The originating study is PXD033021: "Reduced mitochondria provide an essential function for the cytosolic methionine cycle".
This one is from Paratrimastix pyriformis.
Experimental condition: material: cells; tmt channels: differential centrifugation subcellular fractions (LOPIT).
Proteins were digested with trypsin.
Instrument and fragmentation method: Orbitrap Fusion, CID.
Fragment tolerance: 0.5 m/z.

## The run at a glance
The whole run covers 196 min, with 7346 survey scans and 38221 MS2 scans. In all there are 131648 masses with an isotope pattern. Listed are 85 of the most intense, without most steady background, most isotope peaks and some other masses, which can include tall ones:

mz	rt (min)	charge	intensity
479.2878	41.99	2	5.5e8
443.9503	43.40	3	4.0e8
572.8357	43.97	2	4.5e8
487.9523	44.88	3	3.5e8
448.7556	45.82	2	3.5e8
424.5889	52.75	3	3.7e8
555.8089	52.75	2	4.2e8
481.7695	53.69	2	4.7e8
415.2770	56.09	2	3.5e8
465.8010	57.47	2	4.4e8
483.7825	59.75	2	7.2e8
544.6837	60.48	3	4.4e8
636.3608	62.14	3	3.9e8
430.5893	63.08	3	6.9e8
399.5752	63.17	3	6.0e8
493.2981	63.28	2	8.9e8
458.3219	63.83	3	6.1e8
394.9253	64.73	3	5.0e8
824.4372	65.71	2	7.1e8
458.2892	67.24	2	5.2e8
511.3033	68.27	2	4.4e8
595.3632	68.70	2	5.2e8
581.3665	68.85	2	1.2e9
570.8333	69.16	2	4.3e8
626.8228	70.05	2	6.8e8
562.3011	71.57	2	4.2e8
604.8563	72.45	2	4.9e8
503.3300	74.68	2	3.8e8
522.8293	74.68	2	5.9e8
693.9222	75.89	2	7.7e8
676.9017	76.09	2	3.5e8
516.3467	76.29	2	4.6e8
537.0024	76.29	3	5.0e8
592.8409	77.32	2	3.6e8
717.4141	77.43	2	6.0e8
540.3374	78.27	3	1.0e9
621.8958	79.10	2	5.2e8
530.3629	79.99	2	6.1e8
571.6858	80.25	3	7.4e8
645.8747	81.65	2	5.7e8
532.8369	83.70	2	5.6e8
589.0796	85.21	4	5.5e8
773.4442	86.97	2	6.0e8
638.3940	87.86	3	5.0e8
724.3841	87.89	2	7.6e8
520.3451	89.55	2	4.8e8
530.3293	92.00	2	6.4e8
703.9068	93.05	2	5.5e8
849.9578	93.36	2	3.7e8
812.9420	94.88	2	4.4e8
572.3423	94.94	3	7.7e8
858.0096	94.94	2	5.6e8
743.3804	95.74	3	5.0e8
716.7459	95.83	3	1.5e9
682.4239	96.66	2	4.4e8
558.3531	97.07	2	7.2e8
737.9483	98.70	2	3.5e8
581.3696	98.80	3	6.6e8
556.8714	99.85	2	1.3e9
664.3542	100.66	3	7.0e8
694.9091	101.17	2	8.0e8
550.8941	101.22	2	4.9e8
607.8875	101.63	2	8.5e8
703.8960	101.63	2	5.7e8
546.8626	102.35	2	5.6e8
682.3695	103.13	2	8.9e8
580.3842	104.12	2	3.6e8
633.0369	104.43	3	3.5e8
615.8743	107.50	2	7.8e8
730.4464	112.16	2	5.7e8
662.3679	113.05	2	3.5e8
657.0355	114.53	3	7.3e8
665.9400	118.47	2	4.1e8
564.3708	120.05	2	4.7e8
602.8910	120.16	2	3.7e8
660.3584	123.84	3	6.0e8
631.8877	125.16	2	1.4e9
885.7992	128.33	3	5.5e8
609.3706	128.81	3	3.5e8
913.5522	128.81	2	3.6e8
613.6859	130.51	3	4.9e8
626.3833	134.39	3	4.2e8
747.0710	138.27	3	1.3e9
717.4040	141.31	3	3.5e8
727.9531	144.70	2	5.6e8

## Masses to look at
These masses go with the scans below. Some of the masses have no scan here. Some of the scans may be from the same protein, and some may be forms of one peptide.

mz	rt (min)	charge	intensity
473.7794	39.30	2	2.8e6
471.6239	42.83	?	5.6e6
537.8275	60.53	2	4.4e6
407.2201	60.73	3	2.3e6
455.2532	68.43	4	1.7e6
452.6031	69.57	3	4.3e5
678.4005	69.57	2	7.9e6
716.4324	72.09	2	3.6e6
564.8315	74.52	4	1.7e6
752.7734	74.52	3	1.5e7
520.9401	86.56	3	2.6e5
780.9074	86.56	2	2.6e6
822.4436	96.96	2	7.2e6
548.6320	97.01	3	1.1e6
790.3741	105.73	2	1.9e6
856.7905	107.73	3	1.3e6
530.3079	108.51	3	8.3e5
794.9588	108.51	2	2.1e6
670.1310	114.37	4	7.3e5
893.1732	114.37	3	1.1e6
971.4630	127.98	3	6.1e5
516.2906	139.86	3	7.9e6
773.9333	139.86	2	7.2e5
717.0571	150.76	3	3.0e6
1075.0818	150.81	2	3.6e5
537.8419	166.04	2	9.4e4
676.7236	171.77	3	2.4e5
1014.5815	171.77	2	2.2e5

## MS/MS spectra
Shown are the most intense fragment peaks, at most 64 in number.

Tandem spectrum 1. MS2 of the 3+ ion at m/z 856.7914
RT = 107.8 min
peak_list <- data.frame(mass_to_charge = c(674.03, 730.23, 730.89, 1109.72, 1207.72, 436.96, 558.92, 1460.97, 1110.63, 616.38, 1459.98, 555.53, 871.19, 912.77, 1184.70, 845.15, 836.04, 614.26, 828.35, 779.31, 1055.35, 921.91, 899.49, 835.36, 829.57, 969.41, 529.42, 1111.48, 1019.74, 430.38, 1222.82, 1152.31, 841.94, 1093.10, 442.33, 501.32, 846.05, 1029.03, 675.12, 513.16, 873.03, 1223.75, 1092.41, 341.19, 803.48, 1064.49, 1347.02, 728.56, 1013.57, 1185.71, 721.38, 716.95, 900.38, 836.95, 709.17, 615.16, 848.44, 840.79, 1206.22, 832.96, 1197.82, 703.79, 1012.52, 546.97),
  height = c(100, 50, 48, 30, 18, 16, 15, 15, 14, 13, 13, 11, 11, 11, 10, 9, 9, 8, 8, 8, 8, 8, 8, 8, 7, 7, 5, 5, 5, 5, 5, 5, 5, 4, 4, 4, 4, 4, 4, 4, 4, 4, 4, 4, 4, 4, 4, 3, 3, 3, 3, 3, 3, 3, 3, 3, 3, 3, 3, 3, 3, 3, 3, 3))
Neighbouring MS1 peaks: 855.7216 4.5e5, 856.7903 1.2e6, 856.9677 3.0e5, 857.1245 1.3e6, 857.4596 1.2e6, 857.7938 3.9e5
Fragment annotation: 674.03 b8^2 | 730.23 b9^2 | 1109.72 y11 | 436.96 b4^2 | 558.92 b6^2 | 1110.63 y11 M+1 | 616.38 b7^2 | 1459.98 b9 | 555.53 y11^2 | 871.19 b12^2 | 912.77 b13-H2O^2 | 614.26 y6 | 828.35 y8 | 779.31 b10^2 | 1055.35 b16-H2O^2 | 921.91 b13^2 | 899.49 y9 | 1222.82 y12 | 442.33 y4 | 501.32 b5^2 | 513.16 y5 | 1223.75 y12 M+1 | 341.19 y3 | 900.38 y9 M+1 | 615.16 y6 M+1 | 1012.52 y10
Interpretation: (tmt)-K(tmt)VADEDDDIPLATLTATGQH, confident

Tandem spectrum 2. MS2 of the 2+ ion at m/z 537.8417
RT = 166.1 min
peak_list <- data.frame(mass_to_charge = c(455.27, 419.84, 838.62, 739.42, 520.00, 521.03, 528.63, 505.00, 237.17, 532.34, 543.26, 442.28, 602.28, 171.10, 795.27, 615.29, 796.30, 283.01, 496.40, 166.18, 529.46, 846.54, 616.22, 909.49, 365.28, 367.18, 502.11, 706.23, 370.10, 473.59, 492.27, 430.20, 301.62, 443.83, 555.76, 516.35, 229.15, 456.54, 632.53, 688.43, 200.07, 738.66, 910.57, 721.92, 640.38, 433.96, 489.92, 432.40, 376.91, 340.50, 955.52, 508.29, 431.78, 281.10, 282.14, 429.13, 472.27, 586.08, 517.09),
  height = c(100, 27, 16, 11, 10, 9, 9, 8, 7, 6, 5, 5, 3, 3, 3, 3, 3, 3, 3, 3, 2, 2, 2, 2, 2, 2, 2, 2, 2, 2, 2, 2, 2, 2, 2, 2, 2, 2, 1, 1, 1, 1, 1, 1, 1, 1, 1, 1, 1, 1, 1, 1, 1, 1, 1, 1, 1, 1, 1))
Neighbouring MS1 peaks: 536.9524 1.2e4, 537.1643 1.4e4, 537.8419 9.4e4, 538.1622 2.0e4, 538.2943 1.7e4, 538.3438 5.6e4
Fragment annotation: 838.62 b6 | 739.42 b5 | 528.63 p-H2O^2 | 237.17 y2 | 532.34 y5 | 543.26 b3 | 166.18 y1 | 909.49 b7 | 910.57 b7 M+1
Interpretation: (tmt)-SLLPVVAF, confident

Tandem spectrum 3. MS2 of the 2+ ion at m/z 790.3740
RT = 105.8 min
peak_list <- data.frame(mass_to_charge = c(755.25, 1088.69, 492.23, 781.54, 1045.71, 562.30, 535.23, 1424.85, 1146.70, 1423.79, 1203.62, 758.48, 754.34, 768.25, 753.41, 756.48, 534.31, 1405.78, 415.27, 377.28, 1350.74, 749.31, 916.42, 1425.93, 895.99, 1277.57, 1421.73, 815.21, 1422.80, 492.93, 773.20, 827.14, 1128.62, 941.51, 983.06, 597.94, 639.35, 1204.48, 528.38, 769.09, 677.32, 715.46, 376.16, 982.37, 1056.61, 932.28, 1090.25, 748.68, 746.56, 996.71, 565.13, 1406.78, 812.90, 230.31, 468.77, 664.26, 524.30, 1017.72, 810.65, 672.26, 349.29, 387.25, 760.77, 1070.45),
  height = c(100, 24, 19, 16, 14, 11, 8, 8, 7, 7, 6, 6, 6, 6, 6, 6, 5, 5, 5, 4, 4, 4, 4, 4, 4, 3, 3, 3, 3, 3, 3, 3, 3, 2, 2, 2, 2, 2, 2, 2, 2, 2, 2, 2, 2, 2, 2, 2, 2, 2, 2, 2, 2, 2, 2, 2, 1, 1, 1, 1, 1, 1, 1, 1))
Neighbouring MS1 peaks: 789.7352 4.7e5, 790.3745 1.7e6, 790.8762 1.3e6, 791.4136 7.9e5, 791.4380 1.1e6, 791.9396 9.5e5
Fragment annotation: 1088.69 y8 | 492.23 b2 | 781.54 p-H2O^2 | 1045.71 b6 | 535.23 y4 | 1146.70 b7 | 1203.62 y9 | 753.41 b4 | 1405.78 b9 | 377.28 b1 | 916.42 b5 | 1277.57 b8 | 1128.62 b7-H2O | 941.51 y7 | 639.35 b3 | 1204.48 y9 M+1 | 1406.78 b9 M+1
Interpretation: (tmt)-FDFNYETMQR, confident

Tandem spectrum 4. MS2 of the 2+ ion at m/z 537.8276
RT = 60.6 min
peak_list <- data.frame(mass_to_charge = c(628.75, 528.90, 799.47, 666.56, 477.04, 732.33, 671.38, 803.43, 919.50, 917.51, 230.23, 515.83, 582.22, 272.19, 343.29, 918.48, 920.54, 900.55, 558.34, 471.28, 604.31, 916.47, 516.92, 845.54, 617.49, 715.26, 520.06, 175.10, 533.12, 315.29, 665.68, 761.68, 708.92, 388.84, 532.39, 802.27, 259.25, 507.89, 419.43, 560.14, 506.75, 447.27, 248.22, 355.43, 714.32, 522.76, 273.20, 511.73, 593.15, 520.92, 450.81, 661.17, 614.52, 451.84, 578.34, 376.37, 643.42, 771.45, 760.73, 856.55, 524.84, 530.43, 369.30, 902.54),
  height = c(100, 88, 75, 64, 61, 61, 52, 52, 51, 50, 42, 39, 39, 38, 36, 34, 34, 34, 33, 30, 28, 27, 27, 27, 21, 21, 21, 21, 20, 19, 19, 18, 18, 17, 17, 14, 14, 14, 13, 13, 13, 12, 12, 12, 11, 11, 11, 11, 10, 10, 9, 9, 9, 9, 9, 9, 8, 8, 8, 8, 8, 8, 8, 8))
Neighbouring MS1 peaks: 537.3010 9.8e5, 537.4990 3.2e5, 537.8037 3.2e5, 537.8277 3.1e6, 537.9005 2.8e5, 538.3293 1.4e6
Fragment annotation: 528.90 p-H2O^2 | 799.47 b5 | 732.33 y6 | 671.38 b4 | 343.29 b1 | 900.55 b6 | 558.34 b3 | 471.28 b2 | 604.31 y5 | 175.10 y1 | 315.29 a1 | 714.32 y6-H2O | 643.42 a4 | 771.45 a5 | 530.43 a3
Interpretation: (tmt)-LQSLQTR, confident

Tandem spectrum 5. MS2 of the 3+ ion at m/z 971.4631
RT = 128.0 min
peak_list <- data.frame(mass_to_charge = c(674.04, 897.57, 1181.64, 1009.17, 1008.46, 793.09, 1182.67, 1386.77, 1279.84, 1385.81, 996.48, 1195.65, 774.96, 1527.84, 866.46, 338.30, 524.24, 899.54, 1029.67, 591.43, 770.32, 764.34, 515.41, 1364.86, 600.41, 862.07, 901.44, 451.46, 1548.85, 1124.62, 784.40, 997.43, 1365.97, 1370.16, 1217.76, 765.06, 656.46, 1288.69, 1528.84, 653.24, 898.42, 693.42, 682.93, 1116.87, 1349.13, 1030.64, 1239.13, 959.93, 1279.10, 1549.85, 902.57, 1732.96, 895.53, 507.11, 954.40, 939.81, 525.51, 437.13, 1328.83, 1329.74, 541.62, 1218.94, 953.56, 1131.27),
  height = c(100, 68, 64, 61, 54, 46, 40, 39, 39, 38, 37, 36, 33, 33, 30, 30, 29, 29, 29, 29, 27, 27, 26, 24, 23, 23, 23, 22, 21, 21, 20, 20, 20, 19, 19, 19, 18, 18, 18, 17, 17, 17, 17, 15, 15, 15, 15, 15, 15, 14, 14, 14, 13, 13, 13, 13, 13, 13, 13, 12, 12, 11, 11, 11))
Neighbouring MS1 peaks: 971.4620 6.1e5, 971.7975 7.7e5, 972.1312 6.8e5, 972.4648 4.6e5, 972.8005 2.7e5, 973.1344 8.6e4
Fragment annotation: 897.57 y7 | 1181.64 y10 | 1008.46 b16^2 | 793.09 b12^2 | 1182.67 y10 M+1 | 1386.77 y12 M+1 | 1385.81 y12 | 996.48 y8 | 774.96 y13^2 | 1527.84 b11 | 866.46 b13^2 | 338.30 y2 | 524.24 y4 | 1029.67 b7 | 591.43 y10^2 | 764.34 b11^2 or y6-H2O | 1364.86 b10 | 901.44 b6 | 451.46 b6^2 | 1548.85 y13 | 1124.62 y9 | 997.43 y8 M+1 | 1365.97 b10 M+1 | 1217.76 b9 | 656.46 b4 | 1528.84 b11 M+1 | 653.24 y5 | 898.42 y7 M+1 | 693.42 y12^2 | 1030.64 b7 M+1 | 1549.85 y13 M+1 | 902.57 b6 M+1 | 525.51 b3-NH3 | 437.13 y3 | 1328.83 y11 | 1329.74 y11 M+1 | 1218.94 b9 M+1
Interpretation: (tmt)-QAINNMQSTFYGFGQVDEESVYR, confident

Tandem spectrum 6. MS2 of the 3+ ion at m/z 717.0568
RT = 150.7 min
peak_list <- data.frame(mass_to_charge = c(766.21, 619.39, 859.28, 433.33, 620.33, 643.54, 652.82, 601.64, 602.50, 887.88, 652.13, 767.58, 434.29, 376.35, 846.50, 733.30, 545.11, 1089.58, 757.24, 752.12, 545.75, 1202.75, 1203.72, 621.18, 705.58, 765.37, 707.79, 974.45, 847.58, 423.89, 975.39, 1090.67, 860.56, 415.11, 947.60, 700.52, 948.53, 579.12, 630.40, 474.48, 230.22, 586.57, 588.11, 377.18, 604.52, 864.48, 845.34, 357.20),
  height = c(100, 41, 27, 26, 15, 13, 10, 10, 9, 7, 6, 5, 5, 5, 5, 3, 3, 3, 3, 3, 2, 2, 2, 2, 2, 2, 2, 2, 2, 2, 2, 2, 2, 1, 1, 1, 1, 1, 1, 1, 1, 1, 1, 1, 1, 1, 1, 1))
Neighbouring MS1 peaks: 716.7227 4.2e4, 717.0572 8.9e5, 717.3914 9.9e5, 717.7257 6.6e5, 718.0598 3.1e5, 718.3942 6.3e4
Fragment annotation: 766.21 b12^2 | 619.39 y3 | 859.28 b13^2 or y13^2 | 433.33 y2 | 620.33 y3 M+1 | 643.54 b10-H2O^2 or y9-H2O^2 | 652.82 b10^2 or y9^2 | 601.64 b9^2 | 434.29 y2 M+1 | 376.35 y1 | 733.30 b5 | 1089.58 b8 | 1202.75 b9 | 1203.72 b9 M+1 | 974.45 b7 | 1090.67 b8 M+1 | 947.60 y6 | 377.18 y1 M+1
Interpretation: (tmt)-SDDSVLQDITQVWGK(tmt), confident

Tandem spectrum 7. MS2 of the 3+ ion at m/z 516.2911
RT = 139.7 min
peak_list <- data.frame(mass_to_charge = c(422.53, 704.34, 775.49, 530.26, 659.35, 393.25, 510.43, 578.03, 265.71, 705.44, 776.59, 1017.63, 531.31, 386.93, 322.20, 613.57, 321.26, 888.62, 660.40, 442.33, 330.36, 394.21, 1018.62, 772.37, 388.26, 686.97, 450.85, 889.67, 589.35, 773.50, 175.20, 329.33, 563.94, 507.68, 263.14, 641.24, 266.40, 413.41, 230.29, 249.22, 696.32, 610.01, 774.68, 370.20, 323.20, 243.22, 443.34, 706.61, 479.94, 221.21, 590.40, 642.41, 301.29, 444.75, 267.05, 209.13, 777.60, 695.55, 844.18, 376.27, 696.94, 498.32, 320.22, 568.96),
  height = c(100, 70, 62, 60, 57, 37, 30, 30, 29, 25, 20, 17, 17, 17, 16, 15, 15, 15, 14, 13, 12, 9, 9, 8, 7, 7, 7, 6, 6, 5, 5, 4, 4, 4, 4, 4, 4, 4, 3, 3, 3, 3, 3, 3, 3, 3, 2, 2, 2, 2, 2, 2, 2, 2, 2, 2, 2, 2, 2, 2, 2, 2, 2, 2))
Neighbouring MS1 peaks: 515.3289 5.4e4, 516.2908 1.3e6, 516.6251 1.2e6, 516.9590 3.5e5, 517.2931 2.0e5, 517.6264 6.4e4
Fragment annotation: 422.53 y7^2 | 704.34 b4 | 775.49 b5 | 530.26 y4 | 659.35 y5 | 393.25 y3 | 510.43 p-H2O^3 | 578.03 b8^2 | 265.71 y4^2 | 705.44 b4 M+1 | 776.59 b5 M+1 | 1017.63 b7 | 531.31 y4 M+1 | 386.93 y6^2 | 322.20 y2 | 613.57 b9^2 | 321.26 y5-H2O^2 | 888.62 b6 | 660.40 y5 M+1 | 442.33 b2 | 330.36 y5^2 | 394.21 y3 M+1 | 1018.62 b7 M+1 | 772.37 y6 | 388.26 b5^2 | 686.97 b10^2 | 889.67 b6 M+1 | 589.35 b3 | 175.20 y1 | 329.33 b1 | 610.01 y10^2 | 443.34 b2 M+1 | 479.94 y8^2 | 590.40 b3 M+1 | 301.29 a1 | 444.75 b6^2
Interpretation: (tmt)-VLFDALEHAFR, confident

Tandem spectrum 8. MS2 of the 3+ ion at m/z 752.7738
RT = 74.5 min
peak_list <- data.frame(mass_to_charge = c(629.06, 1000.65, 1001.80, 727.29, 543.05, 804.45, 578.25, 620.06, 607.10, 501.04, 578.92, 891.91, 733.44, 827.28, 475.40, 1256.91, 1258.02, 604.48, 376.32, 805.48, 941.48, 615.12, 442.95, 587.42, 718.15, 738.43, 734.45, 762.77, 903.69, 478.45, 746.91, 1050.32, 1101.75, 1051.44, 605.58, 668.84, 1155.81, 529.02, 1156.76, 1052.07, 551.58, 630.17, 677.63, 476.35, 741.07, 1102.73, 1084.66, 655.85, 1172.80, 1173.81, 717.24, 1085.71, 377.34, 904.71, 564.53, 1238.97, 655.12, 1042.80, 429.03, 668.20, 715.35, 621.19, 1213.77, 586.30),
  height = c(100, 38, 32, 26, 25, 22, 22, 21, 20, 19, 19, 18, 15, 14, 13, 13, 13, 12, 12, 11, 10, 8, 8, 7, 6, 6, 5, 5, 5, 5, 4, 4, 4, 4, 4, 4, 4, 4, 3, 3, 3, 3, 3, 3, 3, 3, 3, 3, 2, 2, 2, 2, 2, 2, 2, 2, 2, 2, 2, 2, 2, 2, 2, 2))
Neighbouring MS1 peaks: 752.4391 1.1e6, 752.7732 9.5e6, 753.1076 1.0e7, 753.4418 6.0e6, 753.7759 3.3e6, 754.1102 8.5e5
Fragment annotation: 629.06 b8^2 | 1000.65 y7 | 727.29 b10^2 | 543.05 b6^2 or y8-NH3^2 | 804.45 y5 | 620.06 b8-H2O^2 | 501.04 y7^2 | 891.91 b13^2 | 733.44 y4 | 827.28 b12^2 | 475.40 y2 | 1256.91 b8 | 1258.02 b8 M+1 | 604.48 y3 | 376.32 y1 | 805.48 y5 M+1 | 941.48 b14^2 | 442.95 b4^2 | 734.45 y4 M+1 | 903.69 y6 | 478.45 b5^2 | 1101.75 y8 | 605.58 y3 M+1 | 1155.81 b7 | 1156.76 b7 M+1 | 551.58 y8^2 | 677.63 b9^2 | 476.35 y2 M+1 | 1102.73 y8 M+1 | 1084.66 b6 | 1172.80 y9 | 1085.71 b6 M+1 | 377.34 y1 M+1 | 904.71 y6 M+1
Interpretation: (tmt)-K(tmt)PAEAEATPVAEEVK(tmt), confident

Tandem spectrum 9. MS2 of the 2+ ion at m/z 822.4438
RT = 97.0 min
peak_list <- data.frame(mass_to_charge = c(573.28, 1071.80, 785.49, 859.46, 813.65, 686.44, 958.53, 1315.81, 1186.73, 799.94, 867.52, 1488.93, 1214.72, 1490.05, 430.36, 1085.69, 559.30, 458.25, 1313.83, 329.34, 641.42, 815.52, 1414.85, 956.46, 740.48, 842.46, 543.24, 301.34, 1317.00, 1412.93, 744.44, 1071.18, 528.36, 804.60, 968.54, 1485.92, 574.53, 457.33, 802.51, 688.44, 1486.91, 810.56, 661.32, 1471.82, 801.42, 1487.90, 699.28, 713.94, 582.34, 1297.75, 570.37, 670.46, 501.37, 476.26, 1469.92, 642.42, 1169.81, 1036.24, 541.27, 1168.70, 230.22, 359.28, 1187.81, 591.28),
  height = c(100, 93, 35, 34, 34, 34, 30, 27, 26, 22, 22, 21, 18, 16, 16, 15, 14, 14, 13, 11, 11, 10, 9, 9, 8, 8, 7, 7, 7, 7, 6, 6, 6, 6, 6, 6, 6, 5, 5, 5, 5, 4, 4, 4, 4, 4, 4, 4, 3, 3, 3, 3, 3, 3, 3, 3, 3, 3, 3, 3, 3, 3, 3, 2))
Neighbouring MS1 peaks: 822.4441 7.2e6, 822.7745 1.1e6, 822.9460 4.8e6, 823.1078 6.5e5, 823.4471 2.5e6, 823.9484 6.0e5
Fragment annotation: 573.28 b3 | 1071.80 y10 | 785.49 b5 | 859.46 y8 | 813.65 p-H2O^2 | 686.44 b4 | 958.53 y9 | 1315.81 y12 | 1186.73 y11 | 1214.72 b9 | 430.36 y4 or a2 | 1085.69 b8 | 559.30 y5 | 458.25 b2 | 1313.83 b10 | 329.34 b1 | 956.46 b7 | 301.34 a1 | 1317.00 y12 M+1 | 1412.93 b11 | 802.51 y7 | 688.44 y6 | 1297.75 y12-H2O | 670.46 y6-H2O | 1469.92 b12 | 541.27 y5-H2O | 1168.70 y11-H2O | 1187.81 y11 M+1
Interpretation: (tmt)-VEDIVGNEEVVGR, confident

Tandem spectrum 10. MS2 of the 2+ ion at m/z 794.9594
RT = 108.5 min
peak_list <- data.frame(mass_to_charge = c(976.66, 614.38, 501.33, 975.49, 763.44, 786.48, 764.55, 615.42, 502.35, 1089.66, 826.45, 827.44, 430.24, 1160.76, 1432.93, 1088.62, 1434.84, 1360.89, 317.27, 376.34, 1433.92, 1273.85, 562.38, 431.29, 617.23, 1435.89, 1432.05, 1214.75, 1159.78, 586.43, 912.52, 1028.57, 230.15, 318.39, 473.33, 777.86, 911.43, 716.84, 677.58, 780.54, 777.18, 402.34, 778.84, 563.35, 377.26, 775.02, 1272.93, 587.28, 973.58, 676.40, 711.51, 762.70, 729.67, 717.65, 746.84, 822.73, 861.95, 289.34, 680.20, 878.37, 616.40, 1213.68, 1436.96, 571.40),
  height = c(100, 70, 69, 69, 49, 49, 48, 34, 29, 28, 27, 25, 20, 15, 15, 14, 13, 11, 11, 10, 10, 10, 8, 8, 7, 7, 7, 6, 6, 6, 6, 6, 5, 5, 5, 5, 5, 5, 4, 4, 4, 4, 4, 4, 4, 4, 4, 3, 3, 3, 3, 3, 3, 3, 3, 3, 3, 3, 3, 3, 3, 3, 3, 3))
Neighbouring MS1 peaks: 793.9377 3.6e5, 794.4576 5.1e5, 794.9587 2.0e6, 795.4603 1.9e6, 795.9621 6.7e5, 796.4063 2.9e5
Fragment annotation: 614.38 b4 | 501.33 b3 | 975.49 y6 | 763.44 y4 | 615.42 b4 M+1 | 502.35 b3 M+1 | 826.45 b6 | 430.24 b2 | 1088.62 y7 | 317.27 b1 | 376.34 y1 | 562.38 y2 | 1159.78 y8 | 586.43 a4 | 473.33 a3 | 402.34 a2 | 563.35 y2 M+1 | 377.26 y1 M+1 | 676.40 y3 | 711.51 b5 | 289.34 a1 | 878.37 y5 | 1213.68 b9
Interpretation: (tmt)-SLALPDSNWK(tmt), confident

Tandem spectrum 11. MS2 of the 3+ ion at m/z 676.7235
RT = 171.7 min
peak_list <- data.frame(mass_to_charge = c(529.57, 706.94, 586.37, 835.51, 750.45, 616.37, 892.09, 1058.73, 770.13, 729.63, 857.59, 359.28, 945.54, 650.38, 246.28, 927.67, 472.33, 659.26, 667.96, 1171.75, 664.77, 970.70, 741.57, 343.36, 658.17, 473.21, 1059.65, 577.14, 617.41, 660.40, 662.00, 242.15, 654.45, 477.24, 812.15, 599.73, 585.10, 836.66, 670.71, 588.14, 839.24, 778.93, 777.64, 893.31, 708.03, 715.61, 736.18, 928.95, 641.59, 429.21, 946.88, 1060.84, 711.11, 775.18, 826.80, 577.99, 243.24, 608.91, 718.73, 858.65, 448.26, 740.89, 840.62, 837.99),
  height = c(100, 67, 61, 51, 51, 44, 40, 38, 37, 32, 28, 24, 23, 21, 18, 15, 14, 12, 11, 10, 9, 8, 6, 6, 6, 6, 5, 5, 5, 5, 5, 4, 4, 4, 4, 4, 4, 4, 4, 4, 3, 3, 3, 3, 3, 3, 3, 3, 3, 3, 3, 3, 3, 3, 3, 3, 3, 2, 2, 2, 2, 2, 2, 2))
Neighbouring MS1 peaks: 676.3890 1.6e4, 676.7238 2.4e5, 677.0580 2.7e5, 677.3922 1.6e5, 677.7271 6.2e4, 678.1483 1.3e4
Fragment annotation: 529.57 y5 | 706.94 b11^2 | 586.37 b9^2 | 835.51 b14^2 | 750.45 b12^2 | 616.37 y6 | 892.09 b15^2 | 1058.73 b8 | 770.13 b13-H2O^2 | 729.63 y7 or y14^2 | 857.59 y8 | 359.28 y3 | 945.54 b7 | 650.38 b10^2 | 246.28 y2 | 927.67 b16^2 | 472.33 y4 | 1171.75 b9 | 970.70 y9 | 343.36 b1 | 473.21 y4 M+1 | 1059.65 b8 M+1 | 617.41 y6 M+1 | 715.61 b5 | 858.65 y8 M+1 | 840.62 y8-NH3
Interpretation: (tmt)-ILDGSDDLLQLSGLLAR, confident

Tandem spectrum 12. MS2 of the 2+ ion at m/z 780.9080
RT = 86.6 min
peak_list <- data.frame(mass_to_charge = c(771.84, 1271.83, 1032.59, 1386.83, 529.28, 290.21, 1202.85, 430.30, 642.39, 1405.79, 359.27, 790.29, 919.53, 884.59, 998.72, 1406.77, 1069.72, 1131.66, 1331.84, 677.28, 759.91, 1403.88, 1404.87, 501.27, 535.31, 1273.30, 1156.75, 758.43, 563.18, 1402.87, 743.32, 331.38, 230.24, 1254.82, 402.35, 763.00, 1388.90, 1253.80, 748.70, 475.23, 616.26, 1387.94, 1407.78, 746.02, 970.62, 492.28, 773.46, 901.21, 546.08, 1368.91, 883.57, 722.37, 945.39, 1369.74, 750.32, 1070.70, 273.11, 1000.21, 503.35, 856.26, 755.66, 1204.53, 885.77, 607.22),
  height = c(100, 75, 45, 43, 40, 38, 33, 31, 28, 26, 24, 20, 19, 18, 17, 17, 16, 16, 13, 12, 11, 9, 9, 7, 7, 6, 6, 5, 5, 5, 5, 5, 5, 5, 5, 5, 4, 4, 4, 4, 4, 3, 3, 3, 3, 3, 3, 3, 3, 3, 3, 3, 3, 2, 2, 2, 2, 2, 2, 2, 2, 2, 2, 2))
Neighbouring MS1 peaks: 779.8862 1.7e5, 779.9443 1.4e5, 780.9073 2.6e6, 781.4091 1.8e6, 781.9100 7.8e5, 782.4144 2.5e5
Fragment annotation: 771.84 p-H2O^2 | 1271.83 b10 | 1032.59 y9 | 1386.83 b11 | 529.28 b3 | 290.21 y2 | 1202.85 y11 | 430.30 b2 | 642.39 b4 | 359.27 b1 | 790.29 y7 | 919.53 y8 | 884.59 b6 | 998.72 b7 | 1069.72 b8 | 1131.66 y10 | 677.28 y6 | 501.27 a3 | 1156.75 b9 | 563.18 y5 | 331.38 a1 | 1254.82 b10-NH3 | 402.35 a2 | 1253.80 b10-H2O | 475.23 y4-NH3 | 1387.94 b11 M+1 | 970.62 a7 | 492.28 y4 | 773.46 y7-NH3 | 1368.91 b11-H2O | 1070.70 b8 M+1 | 273.11 y2-NH3 | 885.77 b6 M+1
Interpretation: (tmt)-EAVLELNASDDR, confident

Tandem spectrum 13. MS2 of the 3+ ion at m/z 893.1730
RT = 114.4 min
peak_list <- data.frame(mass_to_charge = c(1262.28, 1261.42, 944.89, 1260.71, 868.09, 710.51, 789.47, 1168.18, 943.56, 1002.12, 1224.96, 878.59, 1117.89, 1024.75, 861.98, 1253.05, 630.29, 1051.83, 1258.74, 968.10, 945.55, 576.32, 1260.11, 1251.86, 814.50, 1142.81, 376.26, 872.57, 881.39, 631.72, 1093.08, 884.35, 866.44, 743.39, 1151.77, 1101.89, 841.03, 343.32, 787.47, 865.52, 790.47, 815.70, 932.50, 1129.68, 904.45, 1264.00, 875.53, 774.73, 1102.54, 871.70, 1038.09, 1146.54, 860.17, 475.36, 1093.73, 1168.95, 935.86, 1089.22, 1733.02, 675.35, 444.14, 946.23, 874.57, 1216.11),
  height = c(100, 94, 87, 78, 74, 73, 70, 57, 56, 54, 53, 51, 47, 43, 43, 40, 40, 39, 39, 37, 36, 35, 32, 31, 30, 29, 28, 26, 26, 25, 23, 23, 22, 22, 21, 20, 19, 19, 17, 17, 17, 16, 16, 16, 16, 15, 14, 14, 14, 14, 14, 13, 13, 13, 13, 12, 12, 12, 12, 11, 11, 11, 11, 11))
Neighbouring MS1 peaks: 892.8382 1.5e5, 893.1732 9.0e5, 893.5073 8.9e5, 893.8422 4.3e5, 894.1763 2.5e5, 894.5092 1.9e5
Fragment annotation: 944.89 b13^2 | 868.09 y11^2 | 710.51 y9^2 | 789.47 y5 | 1168.18 y17^2 | 943.56 b7 | 1002.12 b14^2 | 878.59 b12-H2O^2 | 1117.89 y16^2 | 1024.75 y14^2 | 630.29 b4 or b9^2 | 1051.83 b15^2 | 1258.74 b9 | 968.10 y13^2 | 576.32 y3 | 814.50 b6 | 1142.81 b17-H2O^2 | 376.26 y1 | 631.72 y7^2 | 1093.08 b16-H2O^2 | 743.39 b5 | 1151.77 b17^2 | 1101.89 b16^2 | 343.32 b1 | 790.47 y5 M+1 | 932.50 y12^2 | 1129.68 b8 | 904.45 y6 | 475.36 y2 | 1089.22 y15^2 | 675.35 y4 | 444.14 b2
Interpretation: (tmt)-LTGELAEWEGTK(tmt)DNVTVK(tmt), confident

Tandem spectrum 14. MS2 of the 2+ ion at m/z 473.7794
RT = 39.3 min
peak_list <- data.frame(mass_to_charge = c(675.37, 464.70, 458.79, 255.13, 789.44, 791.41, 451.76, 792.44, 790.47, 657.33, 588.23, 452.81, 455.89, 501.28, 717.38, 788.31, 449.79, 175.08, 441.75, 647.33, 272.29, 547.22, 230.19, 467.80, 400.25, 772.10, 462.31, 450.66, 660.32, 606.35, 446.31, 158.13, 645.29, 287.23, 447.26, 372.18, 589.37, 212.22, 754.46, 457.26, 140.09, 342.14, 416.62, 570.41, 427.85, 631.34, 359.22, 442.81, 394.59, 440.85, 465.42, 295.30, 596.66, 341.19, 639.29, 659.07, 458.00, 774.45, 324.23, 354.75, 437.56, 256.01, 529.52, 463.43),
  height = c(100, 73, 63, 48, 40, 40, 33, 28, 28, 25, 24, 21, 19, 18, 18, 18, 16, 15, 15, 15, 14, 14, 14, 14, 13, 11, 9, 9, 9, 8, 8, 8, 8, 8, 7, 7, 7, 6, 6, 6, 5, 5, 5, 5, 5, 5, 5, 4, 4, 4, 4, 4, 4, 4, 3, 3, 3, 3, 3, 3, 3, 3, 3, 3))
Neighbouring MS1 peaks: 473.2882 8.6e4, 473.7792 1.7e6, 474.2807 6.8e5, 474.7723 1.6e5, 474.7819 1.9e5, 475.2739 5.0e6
Fragment annotation: 675.37 b5 | 464.70 p-H2O^2 | 255.13 y2-NH3 | 657.33 b5-H2O | 588.23 b4 | 501.28 b3 | 175.08 y1 | 647.33 a5 | 272.29 y2 | 547.22 y5 | 400.25 b2 | 660.32 y6 | 446.31 y4 | 158.13 y1-NH3 | 287.23 b1 | 372.18 a2 | 589.37 b4 M+1 | 754.46 b6-H2O | 342.14 y3-NH3 | 570.41 b4-H2O | 359.22 y3 | 341.19 y3-H2O
Interpretation: (tmt)-GLTSSPR, confident

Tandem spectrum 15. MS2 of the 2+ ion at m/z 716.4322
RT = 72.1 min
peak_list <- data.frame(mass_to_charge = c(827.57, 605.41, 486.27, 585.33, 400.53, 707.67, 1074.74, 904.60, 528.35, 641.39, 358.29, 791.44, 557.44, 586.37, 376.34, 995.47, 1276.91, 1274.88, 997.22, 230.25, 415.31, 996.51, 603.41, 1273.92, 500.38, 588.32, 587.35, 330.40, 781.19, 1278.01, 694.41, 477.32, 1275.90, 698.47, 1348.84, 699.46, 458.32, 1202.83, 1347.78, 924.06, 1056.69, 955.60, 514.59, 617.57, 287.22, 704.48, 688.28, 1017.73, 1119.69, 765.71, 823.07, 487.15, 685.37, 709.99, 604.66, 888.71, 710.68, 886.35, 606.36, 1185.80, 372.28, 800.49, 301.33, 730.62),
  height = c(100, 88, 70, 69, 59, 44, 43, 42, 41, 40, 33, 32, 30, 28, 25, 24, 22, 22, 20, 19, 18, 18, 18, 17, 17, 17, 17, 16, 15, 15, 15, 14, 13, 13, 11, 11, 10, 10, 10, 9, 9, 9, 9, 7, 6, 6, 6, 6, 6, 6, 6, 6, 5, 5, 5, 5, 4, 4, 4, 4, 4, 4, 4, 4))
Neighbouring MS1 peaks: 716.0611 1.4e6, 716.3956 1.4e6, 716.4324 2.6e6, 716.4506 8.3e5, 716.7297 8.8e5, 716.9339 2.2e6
Fragment annotation: 827.57 b6 | 605.41 y3 | 707.67 p-H2O^2 | 1074.74 y8 | 904.60 y6 | 528.35 b3 | 641.39 b4 | 358.29 b1 | 791.44 y5 | 376.34 y1 | 415.31 b2 | 500.38 a3 | 588.32 y3-NH3 | 330.40 a1 | 694.41 b5-H2O | 477.32 y2 | 1056.69 b8 | 955.60 b7 | 1017.73 y7 | 606.36 y3 M+1
Interpretation: (tmt)-QGILADQTK(tmt), confident

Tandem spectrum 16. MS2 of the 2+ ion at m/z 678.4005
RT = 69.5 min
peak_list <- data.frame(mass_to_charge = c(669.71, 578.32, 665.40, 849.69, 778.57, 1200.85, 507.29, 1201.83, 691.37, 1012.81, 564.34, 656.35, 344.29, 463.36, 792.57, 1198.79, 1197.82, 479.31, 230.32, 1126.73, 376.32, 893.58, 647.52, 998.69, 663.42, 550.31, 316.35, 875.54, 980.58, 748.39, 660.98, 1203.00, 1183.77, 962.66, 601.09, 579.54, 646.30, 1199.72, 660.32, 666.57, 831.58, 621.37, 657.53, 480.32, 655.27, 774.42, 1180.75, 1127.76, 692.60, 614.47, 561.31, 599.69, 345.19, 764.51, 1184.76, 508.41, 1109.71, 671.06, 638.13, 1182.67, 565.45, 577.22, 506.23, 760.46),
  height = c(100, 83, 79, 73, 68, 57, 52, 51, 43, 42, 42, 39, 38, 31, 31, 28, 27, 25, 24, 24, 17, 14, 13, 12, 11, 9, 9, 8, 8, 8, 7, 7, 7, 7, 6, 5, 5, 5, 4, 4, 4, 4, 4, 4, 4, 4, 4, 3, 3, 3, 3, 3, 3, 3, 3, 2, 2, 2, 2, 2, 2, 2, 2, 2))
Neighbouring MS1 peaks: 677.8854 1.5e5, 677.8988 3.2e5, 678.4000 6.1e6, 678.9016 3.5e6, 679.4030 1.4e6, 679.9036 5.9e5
Fragment annotation: 669.71 p-H2O^2 | 578.32 b3 | 665.40 y4 | 849.69 y6 | 778.57 y5 | 507.29 b2 | 691.37 b4 | 1012.81 y7 | 564.34 y3 | 344.29 b1 | 463.36 y2 | 792.57 b5 | 479.31 a2 | 376.32 y1 | 893.58 b6 | 647.52 y4-H2O | 663.42 a4 | 550.31 a3 | 316.35 a1 | 875.54 b6-H2O | 980.58 b7 | 962.66 b7-H2O | 666.57 y4 M+1 | 831.58 y6-H2O | 774.42 b5-H2O | 561.31 b3-NH3 | 764.51 a5 | 508.41 b2 M+1 | 565.45 y3 M+1 | 760.46 y5-H2O
Interpretation: (tmt)-NYALTTSK(tmt), confident

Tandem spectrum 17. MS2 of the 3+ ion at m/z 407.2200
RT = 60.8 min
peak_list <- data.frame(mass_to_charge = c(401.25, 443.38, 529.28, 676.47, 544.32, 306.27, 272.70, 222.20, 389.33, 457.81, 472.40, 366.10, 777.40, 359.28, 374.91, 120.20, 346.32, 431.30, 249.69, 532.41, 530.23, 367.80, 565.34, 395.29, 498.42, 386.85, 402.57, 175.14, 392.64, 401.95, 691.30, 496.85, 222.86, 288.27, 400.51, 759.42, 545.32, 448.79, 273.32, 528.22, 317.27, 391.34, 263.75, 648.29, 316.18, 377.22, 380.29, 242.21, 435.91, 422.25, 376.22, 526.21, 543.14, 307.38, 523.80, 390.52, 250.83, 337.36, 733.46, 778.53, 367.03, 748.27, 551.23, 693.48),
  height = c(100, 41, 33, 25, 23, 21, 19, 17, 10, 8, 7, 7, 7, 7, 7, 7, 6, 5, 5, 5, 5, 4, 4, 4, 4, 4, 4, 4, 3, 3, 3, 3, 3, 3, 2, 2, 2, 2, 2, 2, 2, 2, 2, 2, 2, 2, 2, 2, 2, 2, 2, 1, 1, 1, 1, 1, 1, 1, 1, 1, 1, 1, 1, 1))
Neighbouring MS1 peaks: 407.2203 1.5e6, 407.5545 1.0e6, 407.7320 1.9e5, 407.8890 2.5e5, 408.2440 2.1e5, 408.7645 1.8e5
Fragment annotation: 401.25 p-H2O^3 | 443.38 y3 | 529.28 b3 | 676.47 b4 | 544.32 y4 | 306.27 y2 | 272.70 y4^2 | 222.20 y3^2 | 389.33 b5^2 | 457.81 b6^2 | 472.40 b2 | 359.28 b1 | 374.91 y6^2 | 120.20 imm F | 346.32 y5^2 | 431.30 y7^2 | 530.23 b3 M+1 | 175.14 y1 | 691.30 y5 | 545.32 y4 M+1
Interpretation: (tmt)-EIGFTHMR, confident

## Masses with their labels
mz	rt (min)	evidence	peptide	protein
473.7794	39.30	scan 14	(tmt)-GLTSSPR	Ubiquitin carboxyl-terminal hydrolase 47 (A0ABQ8UQC4)
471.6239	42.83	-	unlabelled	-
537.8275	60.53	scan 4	(tmt)-LQSLQTR	Ubiquitin carboxyl-terminal hydrolase 47 (A0ABQ8UQC4)
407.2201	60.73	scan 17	(tmt)-EIGFTHMR	Replication factor C subunit 2 (A0ABQ8UL48)
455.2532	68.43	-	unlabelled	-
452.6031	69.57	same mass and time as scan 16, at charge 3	(tmt)-NYALTTSK(tmt)	Topoisomerase I C-terminal domain-containing protein (A0ABQ8UPT7)
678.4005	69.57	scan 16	(tmt)-NYALTTSK(tmt)	Topoisomerase I C-terminal domain-containing protein (A0ABQ8UPT7)
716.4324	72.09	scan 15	(tmt)-QGILADQTK(tmt)	Ubiquitin carboxyl-terminal hydrolase 47 (A0ABQ8UQC4)
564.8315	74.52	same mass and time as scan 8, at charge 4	(tmt)-K(tmt)PAEAEATPVAEEVK(tmt)	Topoisomerase I C-terminal domain-containing protein (A0ABQ8UPT7)
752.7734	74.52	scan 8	(tmt)-K(tmt)PAEAEATPVAEEVK(tmt)	Topoisomerase I C-terminal domain-containing protein (A0ABQ8UPT7)
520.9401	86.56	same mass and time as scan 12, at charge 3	(tmt)-EAVLELNASDDR	Replication factor C subunit 2 (A0ABQ8UL48)
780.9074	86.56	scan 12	(tmt)-EAVLELNASDDR	Replication factor C subunit 2 (A0ABQ8UL48)
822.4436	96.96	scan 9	(tmt)-VEDIVGNEEVVGR	Replication factor C subunit 2 (A0ABQ8UL48)
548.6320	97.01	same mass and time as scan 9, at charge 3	(tmt)-VEDIVGNEEVVGR	Replication factor C subunit 2 (A0ABQ8UL48)
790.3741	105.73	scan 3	(tmt)-FDFNYETMQR	Ubiquitin carboxyl-terminal hydrolase 47 (A0ABQ8UQC4)
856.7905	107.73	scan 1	(tmt)-K(tmt)VADEDDDIPLATLTATGQH	Topoisomerase I C-terminal domain-containing protein (A0ABQ8UPT7)
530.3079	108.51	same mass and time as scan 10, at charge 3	(tmt)-SLALPDSNWK(tmt)	Ubiquitin carboxyl-terminal hydrolase 47 (A0ABQ8UQC4)
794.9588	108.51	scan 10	(tmt)-SLALPDSNWK(tmt)	Ubiquitin carboxyl-terminal hydrolase 47 (A0ABQ8UQC4)
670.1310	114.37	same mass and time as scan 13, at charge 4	(tmt)-LTGELAEWEGTK(tmt)DNVTVK(tmt)	Ubiquitin carboxyl-terminal hydrolase 47 (A0ABQ8UQC4)
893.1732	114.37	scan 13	(tmt)-LTGELAEWEGTK(tmt)DNVTVK(tmt)	Ubiquitin carboxyl-terminal hydrolase 47 (A0ABQ8UQC4)
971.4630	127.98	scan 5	(tmt)-QAINNMQSTFYGFGQVDEESVYR	Replication factor C subunit 2 (A0ABQ8UL48)
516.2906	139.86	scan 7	(tmt)-VLFDALEHAFR	Ubiquitin carboxyl-terminal hydrolase 47 (A0ABQ8UQC4)
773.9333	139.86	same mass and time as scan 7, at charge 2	(tmt)-VLFDALEHAFR	Ubiquitin carboxyl-terminal hydrolase 47 (A0ABQ8UQC4)
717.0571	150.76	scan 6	(tmt)-SDDSVLQDITQVWGK(tmt)	Ubiquitin carboxyl-terminal hydrolase 47 (A0ABQ8UQC4)
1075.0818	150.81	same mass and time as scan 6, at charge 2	(tmt)-SDDSVLQDITQVWGK(tmt)	Ubiquitin carboxyl-terminal hydrolase 47 (A0ABQ8UQC4)
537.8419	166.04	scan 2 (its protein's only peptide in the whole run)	(tmt)-SLLPVVAF	DExH-box ATP-dependent RNA helicase DExH11 (A0ABQ8UNQ2) (rests on one peptide)
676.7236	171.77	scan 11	(tmt)-ILDGSDDLLQLSGLLAR	Replication factor C subunit 2 (A0ABQ8UL48)
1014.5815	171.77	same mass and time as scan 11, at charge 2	(tmt)-ILDGSDDLLQLSGLLAR	Replication factor C subunit 2 (A0ABQ8UL48)

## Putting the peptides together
- Scans 1, 8 and 16: 3 peptides of Topoisomerase I C-terminal domain-containing protein (PAPYR_2205, A0ABQ8UPT7). These scans cover residues 56-75, 79-93 and 283-290 of its 305 residues.
- Scans 3, 4, 6, 7, 10, 13, 14 and 15: 8 peptides of Ubiquitin carboxyl-terminal hydrolase 47 (PAPYR_2406, A0ABQ8UQC4). These scans cover residues 132-141, 162-185, 211-217, 242-248, 512-522, 624-633 and 780-797 of its 1023 residues.
- Scans 5, 9, 11, 12 and 17: 5 peptides of Replication factor C subunit 2 (PAPYR_4959, A0ABQ8UL48). These scans cover residues 1783-1795, 1836-1847, 1967-1989 and 2059-2083 of its 2144 residues.